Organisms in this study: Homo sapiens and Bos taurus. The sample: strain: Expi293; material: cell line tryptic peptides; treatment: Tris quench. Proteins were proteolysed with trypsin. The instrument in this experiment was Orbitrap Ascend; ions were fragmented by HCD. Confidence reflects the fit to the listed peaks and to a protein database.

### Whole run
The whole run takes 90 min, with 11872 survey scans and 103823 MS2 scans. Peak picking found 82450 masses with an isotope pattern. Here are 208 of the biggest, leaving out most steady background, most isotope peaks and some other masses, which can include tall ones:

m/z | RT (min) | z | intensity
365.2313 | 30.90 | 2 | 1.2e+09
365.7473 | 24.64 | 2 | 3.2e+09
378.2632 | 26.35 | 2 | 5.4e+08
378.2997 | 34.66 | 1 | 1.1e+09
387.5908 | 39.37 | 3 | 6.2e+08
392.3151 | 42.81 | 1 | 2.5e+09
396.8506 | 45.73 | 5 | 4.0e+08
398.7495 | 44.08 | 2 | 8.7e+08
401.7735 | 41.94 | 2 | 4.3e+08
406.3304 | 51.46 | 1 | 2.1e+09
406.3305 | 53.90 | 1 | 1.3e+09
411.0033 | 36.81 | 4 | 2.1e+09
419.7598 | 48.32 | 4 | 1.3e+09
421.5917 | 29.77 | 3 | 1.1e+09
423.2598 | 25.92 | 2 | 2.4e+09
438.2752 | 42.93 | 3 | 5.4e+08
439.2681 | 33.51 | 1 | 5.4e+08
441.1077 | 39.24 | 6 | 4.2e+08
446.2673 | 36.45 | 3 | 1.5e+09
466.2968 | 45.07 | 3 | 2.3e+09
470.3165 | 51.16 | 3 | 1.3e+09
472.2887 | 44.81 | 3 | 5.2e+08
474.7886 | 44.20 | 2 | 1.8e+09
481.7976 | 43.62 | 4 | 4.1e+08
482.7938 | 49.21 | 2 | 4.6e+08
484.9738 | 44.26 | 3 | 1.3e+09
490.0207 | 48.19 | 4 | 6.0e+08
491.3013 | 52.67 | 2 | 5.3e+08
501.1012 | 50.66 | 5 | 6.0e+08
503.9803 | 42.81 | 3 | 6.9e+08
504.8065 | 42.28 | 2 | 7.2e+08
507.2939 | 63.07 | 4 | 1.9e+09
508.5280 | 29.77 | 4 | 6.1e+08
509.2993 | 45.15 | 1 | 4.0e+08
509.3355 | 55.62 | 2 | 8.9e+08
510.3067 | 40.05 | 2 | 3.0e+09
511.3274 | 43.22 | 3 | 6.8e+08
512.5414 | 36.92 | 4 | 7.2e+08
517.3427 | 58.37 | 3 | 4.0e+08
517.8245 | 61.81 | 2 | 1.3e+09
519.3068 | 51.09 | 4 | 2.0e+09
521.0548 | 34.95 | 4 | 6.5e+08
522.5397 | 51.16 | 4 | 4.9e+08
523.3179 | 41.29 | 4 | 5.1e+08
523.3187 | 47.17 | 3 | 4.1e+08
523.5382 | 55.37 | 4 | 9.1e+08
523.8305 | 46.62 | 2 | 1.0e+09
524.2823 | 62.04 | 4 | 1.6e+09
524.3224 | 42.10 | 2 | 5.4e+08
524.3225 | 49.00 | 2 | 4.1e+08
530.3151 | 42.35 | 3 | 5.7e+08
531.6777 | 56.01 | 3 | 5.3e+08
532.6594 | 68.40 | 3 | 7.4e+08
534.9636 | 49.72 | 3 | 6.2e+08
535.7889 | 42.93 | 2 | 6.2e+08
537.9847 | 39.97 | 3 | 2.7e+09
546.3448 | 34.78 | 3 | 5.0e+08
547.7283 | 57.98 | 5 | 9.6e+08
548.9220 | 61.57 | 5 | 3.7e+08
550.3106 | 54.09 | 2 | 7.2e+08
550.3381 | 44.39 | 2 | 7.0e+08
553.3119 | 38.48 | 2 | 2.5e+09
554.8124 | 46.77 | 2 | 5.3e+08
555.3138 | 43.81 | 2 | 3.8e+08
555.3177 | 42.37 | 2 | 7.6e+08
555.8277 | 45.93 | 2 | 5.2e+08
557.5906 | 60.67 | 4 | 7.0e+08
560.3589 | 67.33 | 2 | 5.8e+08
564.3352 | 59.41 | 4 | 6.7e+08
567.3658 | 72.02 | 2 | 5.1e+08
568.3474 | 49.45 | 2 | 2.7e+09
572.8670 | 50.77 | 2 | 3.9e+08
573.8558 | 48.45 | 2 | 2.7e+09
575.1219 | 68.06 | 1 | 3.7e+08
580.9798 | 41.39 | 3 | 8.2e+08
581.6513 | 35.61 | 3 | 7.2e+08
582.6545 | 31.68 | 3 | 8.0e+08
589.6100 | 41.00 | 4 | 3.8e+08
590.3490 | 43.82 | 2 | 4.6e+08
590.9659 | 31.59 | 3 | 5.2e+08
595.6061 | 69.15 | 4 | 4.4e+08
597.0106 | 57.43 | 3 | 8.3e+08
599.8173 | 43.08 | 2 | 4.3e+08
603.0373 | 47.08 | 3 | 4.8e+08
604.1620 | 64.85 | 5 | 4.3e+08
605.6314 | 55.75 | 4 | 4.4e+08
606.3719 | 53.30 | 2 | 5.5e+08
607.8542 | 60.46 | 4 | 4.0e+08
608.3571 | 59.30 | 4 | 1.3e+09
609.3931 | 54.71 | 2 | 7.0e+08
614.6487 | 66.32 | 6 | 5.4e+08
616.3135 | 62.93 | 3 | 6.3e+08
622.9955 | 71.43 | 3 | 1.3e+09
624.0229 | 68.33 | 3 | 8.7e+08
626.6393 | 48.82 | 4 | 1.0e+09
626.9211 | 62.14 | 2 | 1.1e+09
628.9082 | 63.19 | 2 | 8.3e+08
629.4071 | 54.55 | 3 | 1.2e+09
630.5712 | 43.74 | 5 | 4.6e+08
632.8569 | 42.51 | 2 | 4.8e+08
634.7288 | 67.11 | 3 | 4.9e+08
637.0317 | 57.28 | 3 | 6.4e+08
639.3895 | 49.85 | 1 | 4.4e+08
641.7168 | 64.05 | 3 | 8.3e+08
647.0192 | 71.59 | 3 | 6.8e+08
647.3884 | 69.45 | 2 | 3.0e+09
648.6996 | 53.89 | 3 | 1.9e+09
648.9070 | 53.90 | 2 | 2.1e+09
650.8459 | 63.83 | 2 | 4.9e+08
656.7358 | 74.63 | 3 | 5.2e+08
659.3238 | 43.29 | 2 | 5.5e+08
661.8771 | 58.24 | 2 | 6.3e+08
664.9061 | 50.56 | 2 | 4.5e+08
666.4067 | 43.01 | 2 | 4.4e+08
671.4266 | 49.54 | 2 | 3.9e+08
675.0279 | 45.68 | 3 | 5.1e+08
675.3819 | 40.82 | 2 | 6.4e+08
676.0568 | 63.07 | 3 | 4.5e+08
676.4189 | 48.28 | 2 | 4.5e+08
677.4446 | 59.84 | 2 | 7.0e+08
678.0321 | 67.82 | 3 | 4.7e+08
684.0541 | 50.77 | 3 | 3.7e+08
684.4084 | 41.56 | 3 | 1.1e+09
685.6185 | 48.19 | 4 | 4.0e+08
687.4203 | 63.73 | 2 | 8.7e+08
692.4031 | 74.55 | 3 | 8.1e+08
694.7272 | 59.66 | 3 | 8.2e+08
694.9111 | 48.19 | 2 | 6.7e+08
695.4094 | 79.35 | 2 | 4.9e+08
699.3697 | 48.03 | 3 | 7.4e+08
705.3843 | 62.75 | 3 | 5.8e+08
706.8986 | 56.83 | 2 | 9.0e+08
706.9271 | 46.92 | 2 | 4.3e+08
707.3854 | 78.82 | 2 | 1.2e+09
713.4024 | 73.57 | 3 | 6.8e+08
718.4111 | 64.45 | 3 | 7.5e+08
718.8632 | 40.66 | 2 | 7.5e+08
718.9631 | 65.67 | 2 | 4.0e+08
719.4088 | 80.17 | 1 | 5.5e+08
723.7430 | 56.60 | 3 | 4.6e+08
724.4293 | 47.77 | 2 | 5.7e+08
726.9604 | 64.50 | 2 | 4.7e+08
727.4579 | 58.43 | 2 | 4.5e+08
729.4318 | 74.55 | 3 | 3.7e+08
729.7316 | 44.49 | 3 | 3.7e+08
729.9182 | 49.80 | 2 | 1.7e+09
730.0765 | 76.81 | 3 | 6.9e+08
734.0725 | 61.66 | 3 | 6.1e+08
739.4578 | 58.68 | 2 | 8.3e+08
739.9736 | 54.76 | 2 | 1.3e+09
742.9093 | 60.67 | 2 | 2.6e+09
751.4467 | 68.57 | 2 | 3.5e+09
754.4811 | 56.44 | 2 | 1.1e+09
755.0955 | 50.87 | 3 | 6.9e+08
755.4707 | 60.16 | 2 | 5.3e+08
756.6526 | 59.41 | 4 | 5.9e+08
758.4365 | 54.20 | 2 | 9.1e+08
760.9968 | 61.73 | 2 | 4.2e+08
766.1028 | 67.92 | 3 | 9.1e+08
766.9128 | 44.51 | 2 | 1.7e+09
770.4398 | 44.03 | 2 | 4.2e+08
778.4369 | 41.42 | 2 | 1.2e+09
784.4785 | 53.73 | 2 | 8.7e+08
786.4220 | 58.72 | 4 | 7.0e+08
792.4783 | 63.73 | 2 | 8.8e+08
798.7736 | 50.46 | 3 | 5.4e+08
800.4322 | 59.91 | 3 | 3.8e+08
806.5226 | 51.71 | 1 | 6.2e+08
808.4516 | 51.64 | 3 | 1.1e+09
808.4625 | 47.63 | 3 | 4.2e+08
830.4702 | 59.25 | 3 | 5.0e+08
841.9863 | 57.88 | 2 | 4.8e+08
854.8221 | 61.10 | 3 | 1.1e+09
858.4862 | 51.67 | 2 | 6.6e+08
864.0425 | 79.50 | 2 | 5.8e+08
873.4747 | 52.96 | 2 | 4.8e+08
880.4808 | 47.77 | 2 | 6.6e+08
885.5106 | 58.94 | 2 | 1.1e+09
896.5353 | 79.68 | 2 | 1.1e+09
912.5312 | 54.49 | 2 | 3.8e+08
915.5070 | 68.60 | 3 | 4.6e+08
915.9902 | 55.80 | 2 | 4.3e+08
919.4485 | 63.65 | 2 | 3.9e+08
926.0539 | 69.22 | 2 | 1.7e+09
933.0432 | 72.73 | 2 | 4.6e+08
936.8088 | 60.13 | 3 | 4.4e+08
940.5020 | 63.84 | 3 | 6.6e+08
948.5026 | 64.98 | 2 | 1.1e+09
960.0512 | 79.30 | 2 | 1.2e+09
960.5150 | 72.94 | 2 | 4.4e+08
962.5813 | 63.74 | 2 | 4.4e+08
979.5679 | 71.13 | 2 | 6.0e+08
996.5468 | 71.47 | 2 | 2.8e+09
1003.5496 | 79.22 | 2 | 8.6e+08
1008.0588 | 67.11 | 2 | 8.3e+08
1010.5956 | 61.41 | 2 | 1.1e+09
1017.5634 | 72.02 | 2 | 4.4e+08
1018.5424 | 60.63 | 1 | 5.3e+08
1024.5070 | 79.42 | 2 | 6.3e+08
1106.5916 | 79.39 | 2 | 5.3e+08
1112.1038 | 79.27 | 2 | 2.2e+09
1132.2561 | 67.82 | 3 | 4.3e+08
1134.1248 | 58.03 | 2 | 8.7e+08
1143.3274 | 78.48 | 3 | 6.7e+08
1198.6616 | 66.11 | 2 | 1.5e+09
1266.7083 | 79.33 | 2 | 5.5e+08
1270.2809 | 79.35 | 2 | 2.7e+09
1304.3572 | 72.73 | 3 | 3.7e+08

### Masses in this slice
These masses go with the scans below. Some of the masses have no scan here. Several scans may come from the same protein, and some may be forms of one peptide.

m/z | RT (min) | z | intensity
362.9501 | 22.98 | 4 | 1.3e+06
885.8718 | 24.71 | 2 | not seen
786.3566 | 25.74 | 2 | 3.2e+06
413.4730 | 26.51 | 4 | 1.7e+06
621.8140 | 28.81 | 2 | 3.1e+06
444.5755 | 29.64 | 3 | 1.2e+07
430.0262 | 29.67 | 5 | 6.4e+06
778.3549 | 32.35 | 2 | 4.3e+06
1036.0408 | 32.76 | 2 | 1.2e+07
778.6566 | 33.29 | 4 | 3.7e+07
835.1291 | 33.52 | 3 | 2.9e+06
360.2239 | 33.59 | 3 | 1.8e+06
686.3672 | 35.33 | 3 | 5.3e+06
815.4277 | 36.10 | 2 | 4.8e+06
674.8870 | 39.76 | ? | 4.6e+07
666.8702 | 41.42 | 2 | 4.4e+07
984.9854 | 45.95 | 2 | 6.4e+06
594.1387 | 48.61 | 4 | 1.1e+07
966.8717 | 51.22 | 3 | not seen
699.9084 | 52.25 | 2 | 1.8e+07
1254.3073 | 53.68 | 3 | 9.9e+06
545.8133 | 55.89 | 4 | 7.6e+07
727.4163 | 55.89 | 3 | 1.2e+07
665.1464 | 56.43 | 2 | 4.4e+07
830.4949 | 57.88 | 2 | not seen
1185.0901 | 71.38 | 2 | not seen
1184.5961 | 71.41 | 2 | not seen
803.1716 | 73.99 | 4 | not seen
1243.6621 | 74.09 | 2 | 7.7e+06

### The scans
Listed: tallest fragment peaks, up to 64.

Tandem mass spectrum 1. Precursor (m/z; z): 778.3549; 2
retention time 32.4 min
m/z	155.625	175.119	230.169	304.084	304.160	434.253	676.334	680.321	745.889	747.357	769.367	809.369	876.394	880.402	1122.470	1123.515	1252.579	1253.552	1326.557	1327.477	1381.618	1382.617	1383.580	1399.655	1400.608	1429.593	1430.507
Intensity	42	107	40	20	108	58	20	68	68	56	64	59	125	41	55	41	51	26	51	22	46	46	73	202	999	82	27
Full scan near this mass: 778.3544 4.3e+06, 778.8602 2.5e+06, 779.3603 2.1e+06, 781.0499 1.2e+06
Peaks accounted for: y1 +R 175.119, y2 +E 304.160, y6 676.334, y7 +A 747.357, y8 +E 876.394, y10 +MD 1122.470, b1 +[TMTpro]-E 434.253, b3 +MD 680.321, b4 +E 809.369, b5 +A 880.402, b8 +ATA 1123.515, b9 +E 1252.579, b10 +E 1381.618, parent-H2O 2+ 769.367, b10 M+1 1382.617
Putative peptide: [TMTpro]-EMDEAATAEER 99%
Source protein: Eukaryotic translation initiation factor 4 gamma 1 (EIF4G1, Q04637)

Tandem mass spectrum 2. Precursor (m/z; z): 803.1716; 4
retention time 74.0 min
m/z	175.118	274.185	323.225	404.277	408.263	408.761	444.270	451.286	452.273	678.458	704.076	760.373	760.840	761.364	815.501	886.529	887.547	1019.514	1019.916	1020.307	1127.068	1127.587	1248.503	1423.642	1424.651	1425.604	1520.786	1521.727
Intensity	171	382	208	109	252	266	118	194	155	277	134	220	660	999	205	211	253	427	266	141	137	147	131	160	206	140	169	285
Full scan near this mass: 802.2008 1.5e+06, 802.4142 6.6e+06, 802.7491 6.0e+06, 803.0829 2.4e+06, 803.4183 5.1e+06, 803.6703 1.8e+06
Peaks accounted for: nothing assigned
Putative peptide: no peptide assigned

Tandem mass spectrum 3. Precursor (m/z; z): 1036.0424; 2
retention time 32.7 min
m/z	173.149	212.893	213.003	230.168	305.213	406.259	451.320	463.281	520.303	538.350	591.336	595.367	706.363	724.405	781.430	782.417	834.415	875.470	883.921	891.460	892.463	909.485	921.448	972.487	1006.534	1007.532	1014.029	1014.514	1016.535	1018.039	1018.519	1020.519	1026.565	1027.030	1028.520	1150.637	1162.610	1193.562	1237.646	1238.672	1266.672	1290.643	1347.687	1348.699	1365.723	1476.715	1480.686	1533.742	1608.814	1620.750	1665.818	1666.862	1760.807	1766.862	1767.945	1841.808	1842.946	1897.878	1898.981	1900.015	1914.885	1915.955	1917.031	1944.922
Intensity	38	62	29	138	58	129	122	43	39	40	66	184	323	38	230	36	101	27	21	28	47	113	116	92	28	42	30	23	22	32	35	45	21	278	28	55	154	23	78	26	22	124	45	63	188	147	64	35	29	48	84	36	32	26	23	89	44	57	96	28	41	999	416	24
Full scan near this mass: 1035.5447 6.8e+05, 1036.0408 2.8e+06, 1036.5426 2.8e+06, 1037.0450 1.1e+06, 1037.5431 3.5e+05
Peaks accounted for: y1 +K[TMTpro] 451.320, y2 +S 538.350, y3 +G 595.367, y4 +E 724.405, y5 +G 781.430, y6 +Q 909.485, y8 +LQ 1150.637, y9 +S 1237.646, y10 +Q 1365.723, y13 +GAD 1608.814, y14 +G 1665.818, b1 +[TMTpro]-T 406.259, b2 +G 463.281, b3 +G 520.303, b4 +A 591.336, b5 +D 706.363, b6 +Q 834.415, b7 +S 921.448, b9 +LQ 1162.610, b10 +Q 1290.643, b11 +G 1347.687, b12 +E 1476.715, b13 +G 1533.742, b14 +S 1620.750, y6-NH3 892.463, y7-NH3 1020.519, y10-NH3 1348.699, b8-H2O 1016.535, parent-H2O 2+ 1027.030, tag ion 305.213
Putative peptide: [TMTpro]-TGGADQSLQQGEGSK[TMTpro] 99%
Source protein: Signal recognition particle 19 kDa protein (SRP19, P09132)

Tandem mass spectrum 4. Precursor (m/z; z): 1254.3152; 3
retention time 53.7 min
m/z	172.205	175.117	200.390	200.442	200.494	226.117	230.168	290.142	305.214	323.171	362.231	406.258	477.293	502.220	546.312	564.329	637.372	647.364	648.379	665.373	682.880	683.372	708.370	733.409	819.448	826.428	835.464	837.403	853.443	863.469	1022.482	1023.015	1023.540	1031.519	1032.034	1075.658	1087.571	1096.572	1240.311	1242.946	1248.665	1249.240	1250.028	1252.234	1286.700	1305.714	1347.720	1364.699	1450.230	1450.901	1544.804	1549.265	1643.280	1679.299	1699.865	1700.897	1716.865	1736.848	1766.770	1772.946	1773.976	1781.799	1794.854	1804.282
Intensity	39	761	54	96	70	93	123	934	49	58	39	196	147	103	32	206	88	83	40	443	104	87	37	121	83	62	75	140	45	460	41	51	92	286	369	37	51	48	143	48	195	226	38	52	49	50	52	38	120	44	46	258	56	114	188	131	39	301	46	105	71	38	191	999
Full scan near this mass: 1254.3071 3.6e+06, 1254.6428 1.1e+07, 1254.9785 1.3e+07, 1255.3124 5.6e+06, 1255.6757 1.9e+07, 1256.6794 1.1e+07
Peaks accounted for: y1 +R 175.117, y2 +D 290.142, y4 +PD 502.220, y12 2+ 682.880, y13 2+ +T 733.409, y15 2+ +GE 826.428, y19 2+ 1031.519, b1 +[TMTpro]-T 406.258, b2 +A 477.293, b3 +S 564.329, b4 +T 665.373, b6 +PT 863.469, b15 1699.865, y7-NH3 853.443, y9-NH3 1023.540, y12-NH3 1347.720, y19-NH3 2+ 1023.015, b3-H2O 546.312, b4-H2O 647.364, int(PQ) 226.117, int(PPQ) 323.171
Putative peptide: [TMTpro]-TASTPTPPQTGGGLEPQANGETPQVAVIVRPDDR 90%
Source protein: Eukaryotic translation initiation factor 4 gamma 1 (EIF4G1, Q04637)

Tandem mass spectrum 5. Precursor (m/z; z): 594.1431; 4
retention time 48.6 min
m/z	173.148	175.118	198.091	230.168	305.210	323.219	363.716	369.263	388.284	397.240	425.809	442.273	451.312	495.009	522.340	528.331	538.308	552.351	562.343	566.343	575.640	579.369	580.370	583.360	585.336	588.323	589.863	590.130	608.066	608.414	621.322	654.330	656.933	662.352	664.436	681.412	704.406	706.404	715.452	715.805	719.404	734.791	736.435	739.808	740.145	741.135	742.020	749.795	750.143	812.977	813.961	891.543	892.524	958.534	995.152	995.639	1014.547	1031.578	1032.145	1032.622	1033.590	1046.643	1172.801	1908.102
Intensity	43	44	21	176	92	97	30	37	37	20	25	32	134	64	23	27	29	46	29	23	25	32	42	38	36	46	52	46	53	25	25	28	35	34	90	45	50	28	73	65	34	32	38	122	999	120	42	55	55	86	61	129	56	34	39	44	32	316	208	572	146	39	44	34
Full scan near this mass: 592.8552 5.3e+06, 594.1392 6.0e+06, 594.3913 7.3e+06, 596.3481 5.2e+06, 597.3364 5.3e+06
Peaks accounted for: y1 +K[TMTpro] 451.312, y3 +ET 681.412, y5 +PI 891.543, b1 2+ +[TMTpro]-K[TMTpro] 369.263, b2 2+ +L 425.809, b5 2+ +TVK[TMTpro] 742.020, b5 3+ 495.009, b8 3+ +PIE 608.066
Putative peptide: [TMTpro]-K[TMTpro]LTVK[TMTpro]PIETK[TMTpro] 90%
Source protein: PSME3-interacting protein (PSME3IP1, Q9GZU8)

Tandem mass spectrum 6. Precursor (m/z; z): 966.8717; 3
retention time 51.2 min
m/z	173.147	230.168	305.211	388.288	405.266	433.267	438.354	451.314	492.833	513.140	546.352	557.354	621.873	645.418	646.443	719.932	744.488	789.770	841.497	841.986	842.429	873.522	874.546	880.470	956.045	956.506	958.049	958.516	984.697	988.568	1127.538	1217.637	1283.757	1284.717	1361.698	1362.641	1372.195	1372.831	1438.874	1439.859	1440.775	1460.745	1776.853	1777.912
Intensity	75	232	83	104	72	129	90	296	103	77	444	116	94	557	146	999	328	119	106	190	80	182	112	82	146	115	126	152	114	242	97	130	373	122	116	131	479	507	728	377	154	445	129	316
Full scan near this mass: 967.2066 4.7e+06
Peaks accounted for: y1 +K[TMTpro] 451.314, y3 2+ +TK[TMTpro] 492.833, y4 2+ +E 557.354, y5 2+ +E 621.873, y7 +PV 1438.874, y7 2+ 719.932, y10 2+ +SGV 841.497, y12 2+ +ND 956.045, b2 +[TMTpro]-GA 433.267, b3 +L 546.352, b4 +V 645.418, b5 +V 744.488, b6 +E 873.522, b7 +D 988.568, b9 +ND 1217.637, b11 +SG 1361.698, b12 +V 1460.745, tag ion 305.211
Putative peptide: [TMTpro]-GALVVEDNDSGVPVEETK[TMTpro]K[TMTpro] 99%
Source protein: Pseudouridylate synthase 7 homolog (PUS7, Q96PZ0)

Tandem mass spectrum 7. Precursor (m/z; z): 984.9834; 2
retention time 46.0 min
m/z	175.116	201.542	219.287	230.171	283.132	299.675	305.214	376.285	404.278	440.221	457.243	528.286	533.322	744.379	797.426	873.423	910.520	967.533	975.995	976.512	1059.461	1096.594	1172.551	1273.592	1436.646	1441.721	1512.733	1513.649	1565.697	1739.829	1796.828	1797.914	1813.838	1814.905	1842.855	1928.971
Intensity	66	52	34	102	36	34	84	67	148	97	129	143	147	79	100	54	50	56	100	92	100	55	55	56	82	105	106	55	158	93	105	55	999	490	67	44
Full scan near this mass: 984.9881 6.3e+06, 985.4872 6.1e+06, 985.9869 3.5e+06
Peaks accounted for: y1 +R 175.116, y4 +PGQ 457.243, y5 +A 528.286, y8 +ESE 873.423, y10 +GE 1059.461, y11 +L 1172.551, y12 +T 1273.592, y13 +Y 1436.646, y14 +E 1565.697, b1 +[TMTpro]-V 404.278, b2 +E 533.322, b4 +YT 797.426, b5 +L 910.520, b6 +G 967.533, b7 +E 1096.594, b10 +ESE 1441.721, b11 +A 1512.733, y4-NH3 440.221, a1 376.285, parent-H2O 2+ 975.995, tag ion 305.214
Putative peptide: [TMTpro]-VEYTLGEESEAPGQR 99%
Source protein: Eukaryotic translation initiation factor 4 gamma 1 (EIF4G1, Q04637)

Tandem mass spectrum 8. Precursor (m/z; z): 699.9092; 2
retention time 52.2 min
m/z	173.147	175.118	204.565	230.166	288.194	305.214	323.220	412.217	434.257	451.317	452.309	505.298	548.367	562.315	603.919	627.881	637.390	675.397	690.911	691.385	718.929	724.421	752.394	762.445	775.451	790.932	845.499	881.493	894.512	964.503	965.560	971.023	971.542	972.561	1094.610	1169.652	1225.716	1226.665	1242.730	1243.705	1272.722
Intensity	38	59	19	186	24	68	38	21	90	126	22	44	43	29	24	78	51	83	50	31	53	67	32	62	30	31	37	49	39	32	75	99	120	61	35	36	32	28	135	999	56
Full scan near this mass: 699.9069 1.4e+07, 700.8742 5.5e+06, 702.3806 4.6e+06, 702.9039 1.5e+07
Peaks accounted for: y1 +K[TMTpro] 451.317, y2 +W 637.390, y3 +S 724.421, y6 +AGL 965.560, b1 +[TMTpro]-E 434.257, b2 +A 505.298, b3 +G 562.315, b4 +L 675.397, b5 +S 762.445, parent-H2O 2+ 690.911, tag ion 305.214
Putative peptide: [TMTpro]-EAGLSWK[TMTpro] 99%
Source protein: Eukaryotic translation initiation factor 4 gamma 1 (EIF4G1, Q04637)

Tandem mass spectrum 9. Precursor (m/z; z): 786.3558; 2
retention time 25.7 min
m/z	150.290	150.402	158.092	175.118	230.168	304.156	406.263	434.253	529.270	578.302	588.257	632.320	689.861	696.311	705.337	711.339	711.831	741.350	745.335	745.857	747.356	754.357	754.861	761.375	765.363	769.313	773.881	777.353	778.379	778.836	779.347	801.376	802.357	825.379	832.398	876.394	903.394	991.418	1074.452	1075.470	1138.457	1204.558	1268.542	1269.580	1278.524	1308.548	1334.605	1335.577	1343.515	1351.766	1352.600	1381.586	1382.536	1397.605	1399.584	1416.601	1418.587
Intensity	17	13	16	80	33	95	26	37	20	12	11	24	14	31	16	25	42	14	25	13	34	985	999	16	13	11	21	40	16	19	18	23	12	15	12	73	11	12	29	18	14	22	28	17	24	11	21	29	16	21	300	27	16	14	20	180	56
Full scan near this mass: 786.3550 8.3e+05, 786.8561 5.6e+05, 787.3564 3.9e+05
Against scan 1, the neutral mass is about 16.00 Da heavier. The peaks in common include scan 1's b1, y1, y2, y7 and y8. Moved by the same mass: scan 1's b3 to 696.311, b10 to 1397.605, y10 to 1138.457.
Peaks accounted for: y1 +R 175.118, y2 +E 304.156, y7 747.356, y8 +E 876.394, y9 +D 991.418, y10 +M[Oxidation] 1138.457, b1 +[TMTpro]-E 434.253, b3 +M[Oxidation]D 696.311, b9 1268.542, b10 +E 1397.605, y1-NH3 158.092, y5-NH3 588.257, y10-CH4SO 1074.452, b9-CH4SO 1204.558, a1 406.263, parent-CH4SO 2+ 754.357, parent-H2O 2+ 777.353, parent-CH4SO 2+ M+1 754.861
Putative peptide: [TMTpro]-EM[Oxidation]DEAATAEER 90%
Source protein: Eukaryotic translation initiation factor 4 gamma 1 (EIF4G1, Q04637)

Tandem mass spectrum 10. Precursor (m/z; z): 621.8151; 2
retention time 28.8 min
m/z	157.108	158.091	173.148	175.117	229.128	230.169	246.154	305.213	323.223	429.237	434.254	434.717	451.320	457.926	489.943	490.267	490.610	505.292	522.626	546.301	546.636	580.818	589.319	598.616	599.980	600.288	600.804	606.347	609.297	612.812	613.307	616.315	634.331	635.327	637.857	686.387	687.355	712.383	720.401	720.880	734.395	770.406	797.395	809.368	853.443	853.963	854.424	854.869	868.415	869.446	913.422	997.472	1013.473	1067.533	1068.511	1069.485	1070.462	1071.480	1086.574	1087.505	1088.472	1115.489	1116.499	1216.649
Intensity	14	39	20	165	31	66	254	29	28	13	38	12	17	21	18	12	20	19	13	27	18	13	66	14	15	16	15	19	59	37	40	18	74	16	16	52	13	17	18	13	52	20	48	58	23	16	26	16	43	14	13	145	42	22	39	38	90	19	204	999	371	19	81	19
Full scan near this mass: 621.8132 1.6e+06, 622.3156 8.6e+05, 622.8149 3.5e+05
Peaks accounted for: y1 +R 175.117, y2 +A 246.154, y5 +YAE 609.297, y7 +AE 809.368, b1 +[TMTpro]-E 434.254, b2 +A 505.292, b3 +E 634.331, b4 +Y 797.395, b6 +AE 997.472, b7 +A 1068.511, y1-H2O 157.108, y1-NH3 158.091, y2-NH3 229.128, b3-H2O 616.315, parent-H2O 2+ 612.812, parent-NH3 2+ 613.307, tag ion 305.213
Putative peptide: [TMTpro]-EAEYAEAR 99%
Source protein: SUZ RNA-binding domain-containing (SZRD1, Q7Z422)

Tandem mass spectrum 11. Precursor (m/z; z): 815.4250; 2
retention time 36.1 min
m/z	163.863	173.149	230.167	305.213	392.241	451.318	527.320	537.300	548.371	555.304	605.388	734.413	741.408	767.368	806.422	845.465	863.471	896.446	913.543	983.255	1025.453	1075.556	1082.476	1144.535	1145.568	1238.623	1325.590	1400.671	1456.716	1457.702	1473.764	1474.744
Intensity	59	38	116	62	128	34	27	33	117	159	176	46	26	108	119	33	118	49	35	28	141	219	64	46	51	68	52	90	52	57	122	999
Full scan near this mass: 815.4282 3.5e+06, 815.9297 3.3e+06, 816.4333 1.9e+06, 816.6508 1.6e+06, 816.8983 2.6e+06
Peaks accounted for: y1 +K[TMTpro] 451.318, y2 +P 548.371, y3 +G 605.388, y5 +EE 863.471, y7 +PD 1075.556, y8 +Y 1238.623, b1 +[TMTpro]-S 392.241, b2 +Y 555.304, b5 +PDE 896.446, b6 +E 1025.453, b7 +G 1082.476, y5-H2O 845.465, b2-H2O 537.300, a2 527.320, parent-H2O 2+ 806.422, tag ion 305.213
Putative peptide: [TMTpro]-SYPDEEGPK[TMTpro] 99%
Source protein: Procollagen galactosyltransferase 1 (COLGALT1, Q8NBJ5) (or a close relative)

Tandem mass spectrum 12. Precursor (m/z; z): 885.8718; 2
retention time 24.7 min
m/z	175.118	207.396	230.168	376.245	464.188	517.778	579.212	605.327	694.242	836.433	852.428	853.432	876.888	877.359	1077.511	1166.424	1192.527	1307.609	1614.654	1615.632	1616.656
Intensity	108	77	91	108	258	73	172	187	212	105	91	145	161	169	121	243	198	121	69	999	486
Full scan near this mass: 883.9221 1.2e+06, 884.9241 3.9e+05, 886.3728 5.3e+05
Peaks accounted for: y1 +R 175.118, y3 +C[Carbamidomethyl]E 464.188, y4 +D 579.212, y5 +D 694.242, y10 1166.424, b1 +[TMTpro]-A 376.245, b4 +GGD 605.327, b9 1077.511, b10 +D 1192.527, parent-H2O 2+ 876.888, parent-NH3 2+ 877.359
Putative peptide: [TMTpro]-AGGDSGNVDDDC[Carbamidomethyl]ER 90%
Source protein: Ubiquitin carboxyl-terminal hydrolase 47 (USP47, Q96K76)

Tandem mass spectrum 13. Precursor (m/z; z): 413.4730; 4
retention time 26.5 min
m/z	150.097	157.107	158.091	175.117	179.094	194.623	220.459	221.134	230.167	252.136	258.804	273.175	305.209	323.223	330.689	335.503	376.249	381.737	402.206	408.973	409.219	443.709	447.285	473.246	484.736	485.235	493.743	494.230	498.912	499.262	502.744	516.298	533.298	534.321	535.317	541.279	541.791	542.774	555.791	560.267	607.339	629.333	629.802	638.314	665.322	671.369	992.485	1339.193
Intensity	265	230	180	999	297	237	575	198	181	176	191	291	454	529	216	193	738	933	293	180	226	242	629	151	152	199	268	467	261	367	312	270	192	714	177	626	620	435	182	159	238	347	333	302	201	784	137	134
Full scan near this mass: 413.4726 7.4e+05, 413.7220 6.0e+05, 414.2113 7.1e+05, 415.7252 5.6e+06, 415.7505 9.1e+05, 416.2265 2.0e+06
Peaks accounted for: y1 +R 175.117, y3 2+ +RG 194.623, y4 2+ +D 252.136, y5 3+ +R 220.459, y6 3+ +D 258.804, y8 2+ +TE 502.744, y8 3+ 335.503, y10 3+ +SL 402.206, y11 2+ +A 638.314, b1 +[TMTpro]-A 376.249, b2 +A 447.285, b3 +S 534.321, y1-H2O 157.107, y1-NH3 158.091, y7-NH3 2+ 443.709, y8-H2O 2+ 493.743, y8-NH3 2+ 494.230, y11-NH3 2+ 629.802, b3-H2O 516.298, parent-H2O 4+ 408.973, parent-NH3 4+ 409.219, tag ion 305.209
Putative peptide: [TMTpro]-AASLTEDRDRGR 99%
Source protein: Eukaryotic translation initiation factor 4 gamma 1 (EIF4G1, Q04637)

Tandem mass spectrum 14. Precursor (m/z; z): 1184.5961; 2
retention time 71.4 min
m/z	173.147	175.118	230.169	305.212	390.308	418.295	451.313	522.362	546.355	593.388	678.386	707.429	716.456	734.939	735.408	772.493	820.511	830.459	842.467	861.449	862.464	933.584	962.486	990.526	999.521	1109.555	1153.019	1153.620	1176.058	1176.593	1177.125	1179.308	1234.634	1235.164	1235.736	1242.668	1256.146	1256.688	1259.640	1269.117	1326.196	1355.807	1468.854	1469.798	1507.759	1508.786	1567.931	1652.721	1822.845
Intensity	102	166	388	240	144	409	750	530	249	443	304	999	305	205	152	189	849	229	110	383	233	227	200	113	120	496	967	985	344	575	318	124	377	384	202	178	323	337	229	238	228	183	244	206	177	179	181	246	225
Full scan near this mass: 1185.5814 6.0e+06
Peaks accounted for: y1 +R 175.118, y8 861.449, y9 +T 962.486, y10 +F 1109.555, y15 1652.721, y17 +GI 1822.845, b1 +[TMTpro]-L 418.295, b2 +Q 546.355, b4 +GI 716.456, b6 +NC[Carbamidomethyl] 990.526, b9 +GPD 1259.640, b11 +FT 1507.759, a1 390.308, tag ion 305.212
Putative peptide: [TMTpro]-LQGINC[Carbamidomethyl]GPDFTPSFANLGR 90%
Source protein: Eukaryotic translation initiation factor 4 gamma 1 (EIF4G1, Q04637)

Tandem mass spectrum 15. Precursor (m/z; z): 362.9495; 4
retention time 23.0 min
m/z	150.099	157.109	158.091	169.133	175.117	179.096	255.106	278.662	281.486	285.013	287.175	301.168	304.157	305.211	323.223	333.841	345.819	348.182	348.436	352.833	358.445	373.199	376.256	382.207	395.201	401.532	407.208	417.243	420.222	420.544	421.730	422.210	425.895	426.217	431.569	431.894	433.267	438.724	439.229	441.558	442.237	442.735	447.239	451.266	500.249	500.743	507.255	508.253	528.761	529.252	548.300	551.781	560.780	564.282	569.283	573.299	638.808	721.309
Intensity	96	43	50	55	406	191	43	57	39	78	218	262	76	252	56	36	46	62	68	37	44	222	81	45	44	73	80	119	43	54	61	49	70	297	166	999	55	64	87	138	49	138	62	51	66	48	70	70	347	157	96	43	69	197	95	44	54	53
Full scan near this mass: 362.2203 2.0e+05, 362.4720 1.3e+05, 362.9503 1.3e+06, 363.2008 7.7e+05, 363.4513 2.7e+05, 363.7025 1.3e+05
Peaks accounted for: y1 +R 175.117, y2 +E 304.157, y3 +L 417.243, y4 2+ +R 287.175, y6 2+ +GD 373.199, y7 3+ +R 301.168, b1 +[TMTpro]-A 376.256, b2 +G 433.267, b3 +D 548.300, b6 2+ +RGD 438.724, y1-H2O 157.109, y1-NH3 158.091, y4-NH3 2+ 278.662, y7-H2O 2+ 442.237, y7-NH3 2+ 442.735, y8-NH3 2+ 500.249, y9-NH3 2+ 528.761, b7-NH3 2+ 508.253, parent-H2O 4+ 358.445, tag ion 305.211
Putative peptide: [TMTpro]-AGDRGDRLER 99%
Source protein: Eukaryotic translation initiation factor 4 gamma 1 (EIF4G1, Q04637)

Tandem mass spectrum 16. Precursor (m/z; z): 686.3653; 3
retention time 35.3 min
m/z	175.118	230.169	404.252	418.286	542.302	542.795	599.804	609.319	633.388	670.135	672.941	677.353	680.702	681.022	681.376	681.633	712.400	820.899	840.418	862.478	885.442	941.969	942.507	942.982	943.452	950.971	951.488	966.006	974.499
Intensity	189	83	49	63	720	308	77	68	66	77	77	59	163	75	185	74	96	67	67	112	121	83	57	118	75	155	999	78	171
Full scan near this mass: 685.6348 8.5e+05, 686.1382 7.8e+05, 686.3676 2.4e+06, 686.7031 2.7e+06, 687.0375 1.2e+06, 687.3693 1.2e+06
Peaks accounted for: y1 +R 175.118, y6 712.400, y9 2+ +SRQ 542.302, y10 2+ +D 599.804, b1 +[TMTpro]-I 418.286, b3 +SQ 633.388, b6 +PED 974.499, b8 2+ +SR 609.319, b13 2+ 885.442, parent-NH3 3+ 680.702
Putative peptide: [TMTpro]-ISQPEDSRQPNNVIR 90%
Source protein: SUZ RNA-binding domain-containing (SZRD1, Q7Z422)

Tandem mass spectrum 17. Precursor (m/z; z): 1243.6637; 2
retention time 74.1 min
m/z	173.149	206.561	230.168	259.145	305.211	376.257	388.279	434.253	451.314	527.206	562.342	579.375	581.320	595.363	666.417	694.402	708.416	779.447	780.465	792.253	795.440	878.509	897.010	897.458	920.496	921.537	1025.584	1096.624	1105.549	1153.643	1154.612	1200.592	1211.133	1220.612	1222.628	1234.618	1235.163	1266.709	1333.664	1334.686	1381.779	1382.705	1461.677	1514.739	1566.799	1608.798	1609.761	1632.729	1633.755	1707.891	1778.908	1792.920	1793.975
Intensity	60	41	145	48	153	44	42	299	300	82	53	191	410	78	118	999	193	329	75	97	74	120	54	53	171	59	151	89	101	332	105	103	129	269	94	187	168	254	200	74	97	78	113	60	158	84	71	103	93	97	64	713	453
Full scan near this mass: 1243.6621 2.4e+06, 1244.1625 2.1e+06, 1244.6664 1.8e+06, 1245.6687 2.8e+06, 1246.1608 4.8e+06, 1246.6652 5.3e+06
Peaks accounted for: y1 +K[TMTpro] 451.314, y2 +Q 579.375, y3 +E 708.416, y4 +A 779.447, y5 +V 878.509, y6 +F 1025.584, y7 +A 1096.624, y8 +G 1153.643, y14 1792.920, b1 +[TMTpro]-E 434.253, b2 +F 581.320, b3 +L 694.402, b5 +PE 920.496, b8 +GQD 1220.612, b12 1608.798, b13 +V 1707.891, b14 +A 1778.908, y2-NH3 562.342, a3 666.417, parent-NH3 2+ 1235.163, int(PEGQD) 527.206, tag ion 305.211
Putative peptide: [TMTpro]-EFLPEGQDIGAFVAEQK[TMTpro] 99%
Source protein: Eukaryotic translation initiation factor 4 gamma 1 (EIF4G1, Q04637)

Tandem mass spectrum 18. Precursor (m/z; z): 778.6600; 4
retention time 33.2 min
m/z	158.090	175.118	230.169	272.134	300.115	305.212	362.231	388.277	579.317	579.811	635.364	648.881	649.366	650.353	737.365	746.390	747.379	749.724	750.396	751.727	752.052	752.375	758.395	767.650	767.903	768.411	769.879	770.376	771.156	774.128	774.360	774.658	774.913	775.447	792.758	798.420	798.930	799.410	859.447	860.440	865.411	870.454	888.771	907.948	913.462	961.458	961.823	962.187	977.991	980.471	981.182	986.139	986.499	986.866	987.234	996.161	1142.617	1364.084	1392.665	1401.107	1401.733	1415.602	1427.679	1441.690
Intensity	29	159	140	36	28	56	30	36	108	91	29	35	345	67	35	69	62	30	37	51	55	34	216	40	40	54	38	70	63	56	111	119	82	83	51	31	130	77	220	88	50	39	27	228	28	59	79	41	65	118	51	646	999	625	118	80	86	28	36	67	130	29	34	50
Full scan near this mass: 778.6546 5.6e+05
Peaks accounted for: y1 +R 175.118, y8 859.447, y11 2+ +AAR 579.317, y15 2+ 758.395, y18 2+ +PSD 907.948, y19 3+ +K[TMTpro] 749.724, b1 +[TMTpro]-G 362.231, b5 650.353, b6 +S 737.365, b8 +GA 865.411, b9 2+ +K[TMTpro] 649.366, b12 2+ +PSD 798.930, b15 2+ +AAS 913.462, b16 2+ +E 977.991, b19 3+ +AAR 751.727, b23 3+ 870.454, y1-NH3 158.090, y2-NH3 272.134, int(PSD) 300.115, tag ion 305.212
Putative peptide: [TMTpro]-GSSGGSGAK[TMTpro]PSDAASEAARPATSTLNR 90%
Source protein: Eukaryotic translation initiation factor 4 gamma 1 (EIF4G1, Q04637)

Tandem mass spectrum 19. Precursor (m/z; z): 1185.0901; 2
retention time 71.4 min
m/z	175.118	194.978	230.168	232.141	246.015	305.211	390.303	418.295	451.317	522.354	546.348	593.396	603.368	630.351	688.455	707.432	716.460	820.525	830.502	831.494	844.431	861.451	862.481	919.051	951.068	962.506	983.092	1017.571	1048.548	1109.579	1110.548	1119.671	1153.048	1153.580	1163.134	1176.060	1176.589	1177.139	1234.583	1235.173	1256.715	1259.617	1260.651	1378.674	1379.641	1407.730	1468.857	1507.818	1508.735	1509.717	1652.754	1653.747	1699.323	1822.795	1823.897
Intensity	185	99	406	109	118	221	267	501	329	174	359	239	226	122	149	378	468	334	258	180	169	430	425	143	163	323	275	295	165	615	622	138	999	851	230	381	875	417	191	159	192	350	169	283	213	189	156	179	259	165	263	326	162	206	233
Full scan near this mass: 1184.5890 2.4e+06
Peaks accounted for: y1 +R 175.118, y2 +G 232.141, y8 861.451, y9 +T 962.506, y10 +F 1109.579, y13 +GPD 1378.674, y15 +NC[Carbamidomethyl] 1652.754, b1 +[TMTpro]-L 418.295, b2 +Q 546.348, b3 +G 603.368, b4 +I 716.460, b5 +N 830.502, b9 1259.617, y8-NH3 844.431, a1 390.303, tag ion 305.211, y15 M+1 1653.747
Putative peptide: [TMTpro]-LQGINC[Carbamidomethyl]GPDFTPSFANLGR isolated at M+1 65%; else [TMTpro]-LQGIN[Deamidated]C[Carbamidomethyl]GPDFTPSFANLGR 25%; else other 10%
Source protein: Eukaryotic translation initiation factor 4 gamma 1 (EIF4G1, Q04637)

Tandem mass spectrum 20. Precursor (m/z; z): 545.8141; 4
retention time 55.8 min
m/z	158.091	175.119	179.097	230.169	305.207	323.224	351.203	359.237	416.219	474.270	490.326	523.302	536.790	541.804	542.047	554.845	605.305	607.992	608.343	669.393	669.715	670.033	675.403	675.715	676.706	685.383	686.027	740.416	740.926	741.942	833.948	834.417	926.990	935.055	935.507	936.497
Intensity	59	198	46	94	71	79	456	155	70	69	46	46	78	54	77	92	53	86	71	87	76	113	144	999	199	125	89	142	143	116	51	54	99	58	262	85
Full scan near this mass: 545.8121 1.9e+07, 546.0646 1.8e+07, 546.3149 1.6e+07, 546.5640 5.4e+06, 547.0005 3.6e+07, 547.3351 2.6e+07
Peaks accounted for: y1 +R 175.119, y3 +IA 359.237, y4 +D 474.270, y6 2+ +AR 351.203, y9 2+ +LEE 536.790, b3 2+ +[TMTpro]-LK[TMTpro]E 490.326, b4 2+ +E 554.845, b12 3+ 669.393, y1-NH3 158.091
Putative peptide: [TMTpro]-LK[TMTpro]EELEEARDIAR 99%
Source protein: Eukaryotic translation initiation factor 4 gamma 1 (EIF4G1, Q04637)

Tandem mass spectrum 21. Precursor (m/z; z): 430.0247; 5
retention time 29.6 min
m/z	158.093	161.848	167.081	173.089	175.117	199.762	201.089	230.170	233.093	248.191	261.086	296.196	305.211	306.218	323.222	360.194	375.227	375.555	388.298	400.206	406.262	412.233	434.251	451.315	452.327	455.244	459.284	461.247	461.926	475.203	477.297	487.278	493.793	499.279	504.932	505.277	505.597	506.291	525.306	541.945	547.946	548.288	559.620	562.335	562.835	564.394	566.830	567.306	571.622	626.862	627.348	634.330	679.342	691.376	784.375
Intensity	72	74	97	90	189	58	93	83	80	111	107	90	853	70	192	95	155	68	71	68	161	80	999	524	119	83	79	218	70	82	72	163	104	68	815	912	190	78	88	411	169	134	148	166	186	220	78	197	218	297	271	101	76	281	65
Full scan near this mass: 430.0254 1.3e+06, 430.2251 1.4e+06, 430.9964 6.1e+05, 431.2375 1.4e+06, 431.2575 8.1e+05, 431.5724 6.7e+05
Peaks accounted for: y1 +K[TMTpro] 451.315, y2 +I 564.394, y5 2+ +REH 493.793, y6 2+ +H 562.335, y6 3+ 375.227, y7 2+ +E 626.862, y8 2+ +E 691.376, y8 3+ 461.247, y9 3+ +M 504.932, y10 3+ +E 547.946, y11 3+ +A 571.622, b1 +[TMTpro]-E 434.251, b3 +AE 634.330, b2-H2O 487.278, a1 406.262, a2 477.297, int(EM-CO) 233.093, int(EM) 261.086, tag ion 305.211, y6 2+ M+1 562.835
Putative peptide: [TMTpro]-EAEMEEHREHIK[TMTpro] 99%
Source protein: Eukaryotic translation initiation factor 4 gamma 1 (EIF4G1, Q04637)

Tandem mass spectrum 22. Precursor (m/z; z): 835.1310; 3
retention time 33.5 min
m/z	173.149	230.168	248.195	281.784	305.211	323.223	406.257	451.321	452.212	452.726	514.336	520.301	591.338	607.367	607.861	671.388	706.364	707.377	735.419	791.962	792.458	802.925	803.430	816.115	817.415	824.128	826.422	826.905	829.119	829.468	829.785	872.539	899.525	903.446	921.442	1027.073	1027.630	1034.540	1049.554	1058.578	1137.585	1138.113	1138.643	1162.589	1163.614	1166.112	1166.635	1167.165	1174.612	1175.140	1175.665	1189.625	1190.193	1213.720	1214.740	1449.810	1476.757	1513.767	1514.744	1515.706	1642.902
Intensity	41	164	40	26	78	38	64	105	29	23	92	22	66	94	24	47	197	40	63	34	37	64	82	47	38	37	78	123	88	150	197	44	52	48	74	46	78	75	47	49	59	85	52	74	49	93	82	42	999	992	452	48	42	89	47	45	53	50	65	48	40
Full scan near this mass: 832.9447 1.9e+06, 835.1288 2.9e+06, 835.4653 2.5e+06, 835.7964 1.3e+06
Compared with scan 3, the neutral mass is about 432.30 Da heavier. Shared peaks include that scan's b1, b3, b4, b5, b7, b9 and y1. Moved by the same mass: scan 3's y5 to 1213.720 (y6 here).
Peaks accounted for: y1 +K[TMTpro] 451.321, y4 2+ +GSK[TMTpro] 514.336, y6 +GE 1213.720, y6 2+ 607.367, y7 2+ +Q 671.388, y8 2+ +Q 735.419, y9 2+ +L 791.962, y11 2+ +QS 899.525, y15 2+ 1049.554, b1 +[TMTpro]-T 406.257, b3 +GG 520.301, b4 +A 591.338, b5 +D 706.364, b7 +QS 921.442, b8 +L 1034.540, b9 +Q 1162.589, b7-H2O 903.446, b13-H2O 1515.706, parent-H2O 3+ 829.119, parent-NH3 3+ 829.468, tag ion 305.211, y9 2+ M+1 792.458
Putative peptide: [TMTpro]-TGGADQSLQQGEGSK[TMTpro]K[TMTpro] 99%
Source protein: Signal recognition particle 19 kDa protein (SRP19, P09132)

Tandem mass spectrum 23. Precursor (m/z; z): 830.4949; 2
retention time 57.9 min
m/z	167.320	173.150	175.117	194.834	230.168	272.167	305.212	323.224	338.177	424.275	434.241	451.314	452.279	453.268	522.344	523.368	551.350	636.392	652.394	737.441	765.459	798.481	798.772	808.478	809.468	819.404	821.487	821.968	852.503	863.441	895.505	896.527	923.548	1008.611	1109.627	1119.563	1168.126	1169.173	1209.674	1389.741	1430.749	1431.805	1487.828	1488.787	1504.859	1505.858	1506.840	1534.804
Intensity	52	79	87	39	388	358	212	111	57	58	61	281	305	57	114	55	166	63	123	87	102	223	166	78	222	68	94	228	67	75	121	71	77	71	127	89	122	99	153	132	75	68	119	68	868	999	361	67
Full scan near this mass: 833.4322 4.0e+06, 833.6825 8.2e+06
Peaks accounted for: y1 +K[TMTpro] 451.314, y2 +A 522.344, y3 +N 636.392, y4 +T 737.441, y5 +A 808.478, y6 +S 895.505, y7 +L 1008.611, y8 +T 1109.627, b1 +[TMTpro]-F 452.279, b2 +V 551.350, b3 +T 652.394, b5 +LS 852.503, b6 +A 923.548, b9 +TNA 1209.674, parent-H2O 2+ 821.487, parent-NH3 2+ 821.968, tag ion 305.212
Putative peptide: [TMTpro]-FVTLSATNAK[TMTpro] 99%
Source protein: ATPase WRNIP1 (WRNIP1, Q96S55)

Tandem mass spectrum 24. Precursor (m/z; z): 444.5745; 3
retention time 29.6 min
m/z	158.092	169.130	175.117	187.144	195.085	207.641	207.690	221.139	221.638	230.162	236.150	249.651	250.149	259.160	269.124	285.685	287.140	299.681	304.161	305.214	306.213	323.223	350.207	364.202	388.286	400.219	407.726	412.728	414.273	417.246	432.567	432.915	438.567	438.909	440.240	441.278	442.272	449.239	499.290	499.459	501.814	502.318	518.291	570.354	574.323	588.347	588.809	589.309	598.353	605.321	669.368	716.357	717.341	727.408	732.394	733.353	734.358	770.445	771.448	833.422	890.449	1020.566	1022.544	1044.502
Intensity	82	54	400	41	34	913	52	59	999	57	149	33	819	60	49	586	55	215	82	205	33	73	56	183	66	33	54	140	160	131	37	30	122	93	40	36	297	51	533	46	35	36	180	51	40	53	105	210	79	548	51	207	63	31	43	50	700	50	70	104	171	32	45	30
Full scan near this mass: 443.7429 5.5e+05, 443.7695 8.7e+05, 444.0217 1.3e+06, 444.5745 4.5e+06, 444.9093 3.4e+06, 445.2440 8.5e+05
Peaks accounted for: y1 +R 175.117, y2 +E 304.161, y3 +L 417.246, y4 +T 518.291, y5 +S 605.321, y6 +E 734.358, y7 +V 833.422, y8 +G 890.449, b1 +[TMTpro]-H 442.272, b1 2+ 221.638, b2 +G 499.290, b2 2+ 250.149, b3 +V 598.353, b3 2+ 299.681, b4 +E 727.408, b4 2+ 364.202, b5 2+ +S 407.726, y1-NH3 158.092, y2-NH3 287.140, y3-NH3 400.219, y6-H2O 716.357, y6-NH3 717.341, b6-H2O 2+ 449.239, a1 414.273, a3 570.354, parent-H2O 3+ 438.567, parent-NH3 3+ 438.909, tag ion 305.214
Putative peptide: [TMTpro]-HGVESTLER 99%
Source protein: Eukaryotic translation initiation factor 4 gamma 1 (EIF4G1, Q04637)

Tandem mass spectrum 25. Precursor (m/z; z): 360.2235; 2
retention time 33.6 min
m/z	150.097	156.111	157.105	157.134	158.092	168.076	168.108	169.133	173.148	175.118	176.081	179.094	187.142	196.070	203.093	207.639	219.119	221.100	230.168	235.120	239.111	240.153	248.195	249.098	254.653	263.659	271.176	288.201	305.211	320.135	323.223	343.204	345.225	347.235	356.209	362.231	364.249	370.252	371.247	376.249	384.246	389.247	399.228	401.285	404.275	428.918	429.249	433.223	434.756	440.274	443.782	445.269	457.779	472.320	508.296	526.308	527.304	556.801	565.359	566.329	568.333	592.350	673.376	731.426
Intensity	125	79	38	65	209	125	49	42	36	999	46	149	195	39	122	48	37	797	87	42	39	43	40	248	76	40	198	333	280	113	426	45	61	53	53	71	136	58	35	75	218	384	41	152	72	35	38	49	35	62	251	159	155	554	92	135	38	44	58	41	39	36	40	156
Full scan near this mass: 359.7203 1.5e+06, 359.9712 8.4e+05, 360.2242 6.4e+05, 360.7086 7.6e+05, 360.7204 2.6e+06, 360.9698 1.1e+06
Peaks accounted for: nothing assigned
Putative peptide: no confident match

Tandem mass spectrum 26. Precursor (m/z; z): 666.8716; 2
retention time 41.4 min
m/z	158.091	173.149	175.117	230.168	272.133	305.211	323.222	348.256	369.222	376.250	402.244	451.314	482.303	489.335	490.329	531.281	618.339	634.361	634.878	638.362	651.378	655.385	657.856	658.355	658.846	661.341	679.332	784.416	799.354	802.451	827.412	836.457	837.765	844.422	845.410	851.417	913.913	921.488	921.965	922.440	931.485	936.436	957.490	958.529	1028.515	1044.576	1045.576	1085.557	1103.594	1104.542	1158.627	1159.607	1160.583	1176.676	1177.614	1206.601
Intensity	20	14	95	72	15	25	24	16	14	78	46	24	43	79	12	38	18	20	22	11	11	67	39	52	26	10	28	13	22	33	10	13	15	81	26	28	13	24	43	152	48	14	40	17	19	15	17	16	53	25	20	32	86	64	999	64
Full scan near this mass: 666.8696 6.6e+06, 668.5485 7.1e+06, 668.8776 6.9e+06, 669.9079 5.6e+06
Peaks accounted for: y1 +R 175.117, y3 +LN 402.244, y4 +E 531.281, y7 +PSE 844.422, y8 +L 957.490, b1 +[TMTpro]-A 376.250, b2 +L 489.335, b5 +PSE 802.451, b6 +E 931.485, b7 +L 1044.576, b8 +N 1158.627, y1-NH3 158.091, y2-NH3 272.133, a1 348.256, parent-H2O 2+ 657.856, parent-NH3 2+ 658.355, tag ion 305.211, b7 M+1 1045.576
Putative peptide: [TMTpro]-ALPSEELNR 99%
Source protein: Eukaryotic translation initiation factor 4 gamma 1 (EIF4G1, Q04637)

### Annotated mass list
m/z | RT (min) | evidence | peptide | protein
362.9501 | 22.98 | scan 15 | [TMTpro]-AGDRGDRLER | EIF4G1
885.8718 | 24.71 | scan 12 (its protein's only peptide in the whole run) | [TMTpro]-AGGDSGNVDDDC[Carbamidomethyl]ER | USP47 (rests on one peptide)
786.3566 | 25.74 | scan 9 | [TMTpro]-EM[Oxidation]DEAATAEER | EIF4G1
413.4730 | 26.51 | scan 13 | [TMTpro]-AASLTEDRDRGR | EIF4G1
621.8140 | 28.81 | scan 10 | [TMTpro]-EAEYAEAR | SZRD1
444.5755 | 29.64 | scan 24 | [TMTpro]-HGVESTLER | EIF4G1
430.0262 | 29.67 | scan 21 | [TMTpro]-EAEMEEHREHIK[TMTpro] | EIF4G1
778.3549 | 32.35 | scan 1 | [TMTpro]-EMDEAATAEER | EIF4G1
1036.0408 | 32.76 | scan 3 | [TMTpro]-TGGADQSLQQGEGSK[TMTpro] | SRP19
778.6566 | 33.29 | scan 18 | [TMTpro]-GSSGGSGAK[TMTpro]PSDAASEAARPATSTLNR | EIF4G1
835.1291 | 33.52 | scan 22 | [TMTpro]-TGGADQSLQQGEGSK[TMTpro]K[TMTpro] | SRP19
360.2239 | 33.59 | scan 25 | no label | -
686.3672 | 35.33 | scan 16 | [TMTpro]-ISQPEDSRQPNNVIR | SZRD1
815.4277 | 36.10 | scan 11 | [TMTpro]-SYPDEEGPK[TMTpro] | COLGALT1 (or a close relative)
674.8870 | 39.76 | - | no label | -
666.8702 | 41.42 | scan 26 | [TMTpro]-ALPSEELNR | EIF4G1
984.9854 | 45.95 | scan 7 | [TMTpro]-VEYTLGEESEAPGQR | EIF4G1
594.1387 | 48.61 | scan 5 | [TMTpro]-K[TMTpro]LTVK[TMTpro]PIETK[TMTpro] | PSME3IP1
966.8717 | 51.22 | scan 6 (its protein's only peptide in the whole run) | [TMTpro]-GALVVEDNDSGVPVEETK[TMTpro]K[TMTpro] | PUS7 (rests on one peptide)
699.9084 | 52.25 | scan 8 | [TMTpro]-EAGLSWK[TMTpro] | EIF4G1
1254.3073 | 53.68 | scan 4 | [TMTpro]-TASTPTPPQTGGGLEPQANGETPQVAVIVRPDDR | EIF4G1
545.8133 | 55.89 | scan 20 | [TMTpro]-LK[TMTpro]EELEEARDIAR | EIF4G1
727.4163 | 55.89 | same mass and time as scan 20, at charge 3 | [TMTpro]-LK[TMTpro]EELEEARDIAR | EIF4G1
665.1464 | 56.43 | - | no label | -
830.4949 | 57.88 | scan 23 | [TMTpro]-FVTLSATNAK[TMTpro] | WRNIP1
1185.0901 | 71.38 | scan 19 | [TMTpro]-LQGINC[Carbamidomethyl]GPDFTPSFANLGR isolated at M+1 (uncertain) | EIF4G1
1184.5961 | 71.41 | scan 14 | [TMTpro]-LQGINC[Carbamidomethyl]GPDFTPSFANLGR | EIF4G1
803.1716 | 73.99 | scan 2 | no label | -
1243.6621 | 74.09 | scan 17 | [TMTpro]-EFLPEGQDIGAFVAEQK[TMTpro] | EIF4G1

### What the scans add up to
- Scans 1, 4, 7, 8, 9, 13, 14, 15, 17, 18, 19, 20, 21, 24 and 26: 13 peptides of Eukaryotic translation initiation factor 4 gamma 1 (EIF4G1, Q04637). These scans cover residues 202-235, 657-675, 867-877, 880-892, 1008-1019, 1096-1122, 1154-1163, 1207-1218, 1281-1289 and 1398-1445 of its 1599 residues.
- Scans 3 and 22: 2 peptides of Signal recognition particle 19 kDa protein (SRP19, P09132). These scans cover residues 122-137 of its 144 residues.
- Scans 10 and 16: 2 peptides of SUZ RNA-binding domain-containing (SZRD1, Q7Z422). These scans cover residues 92-99 and 123-137 of its 152 residues.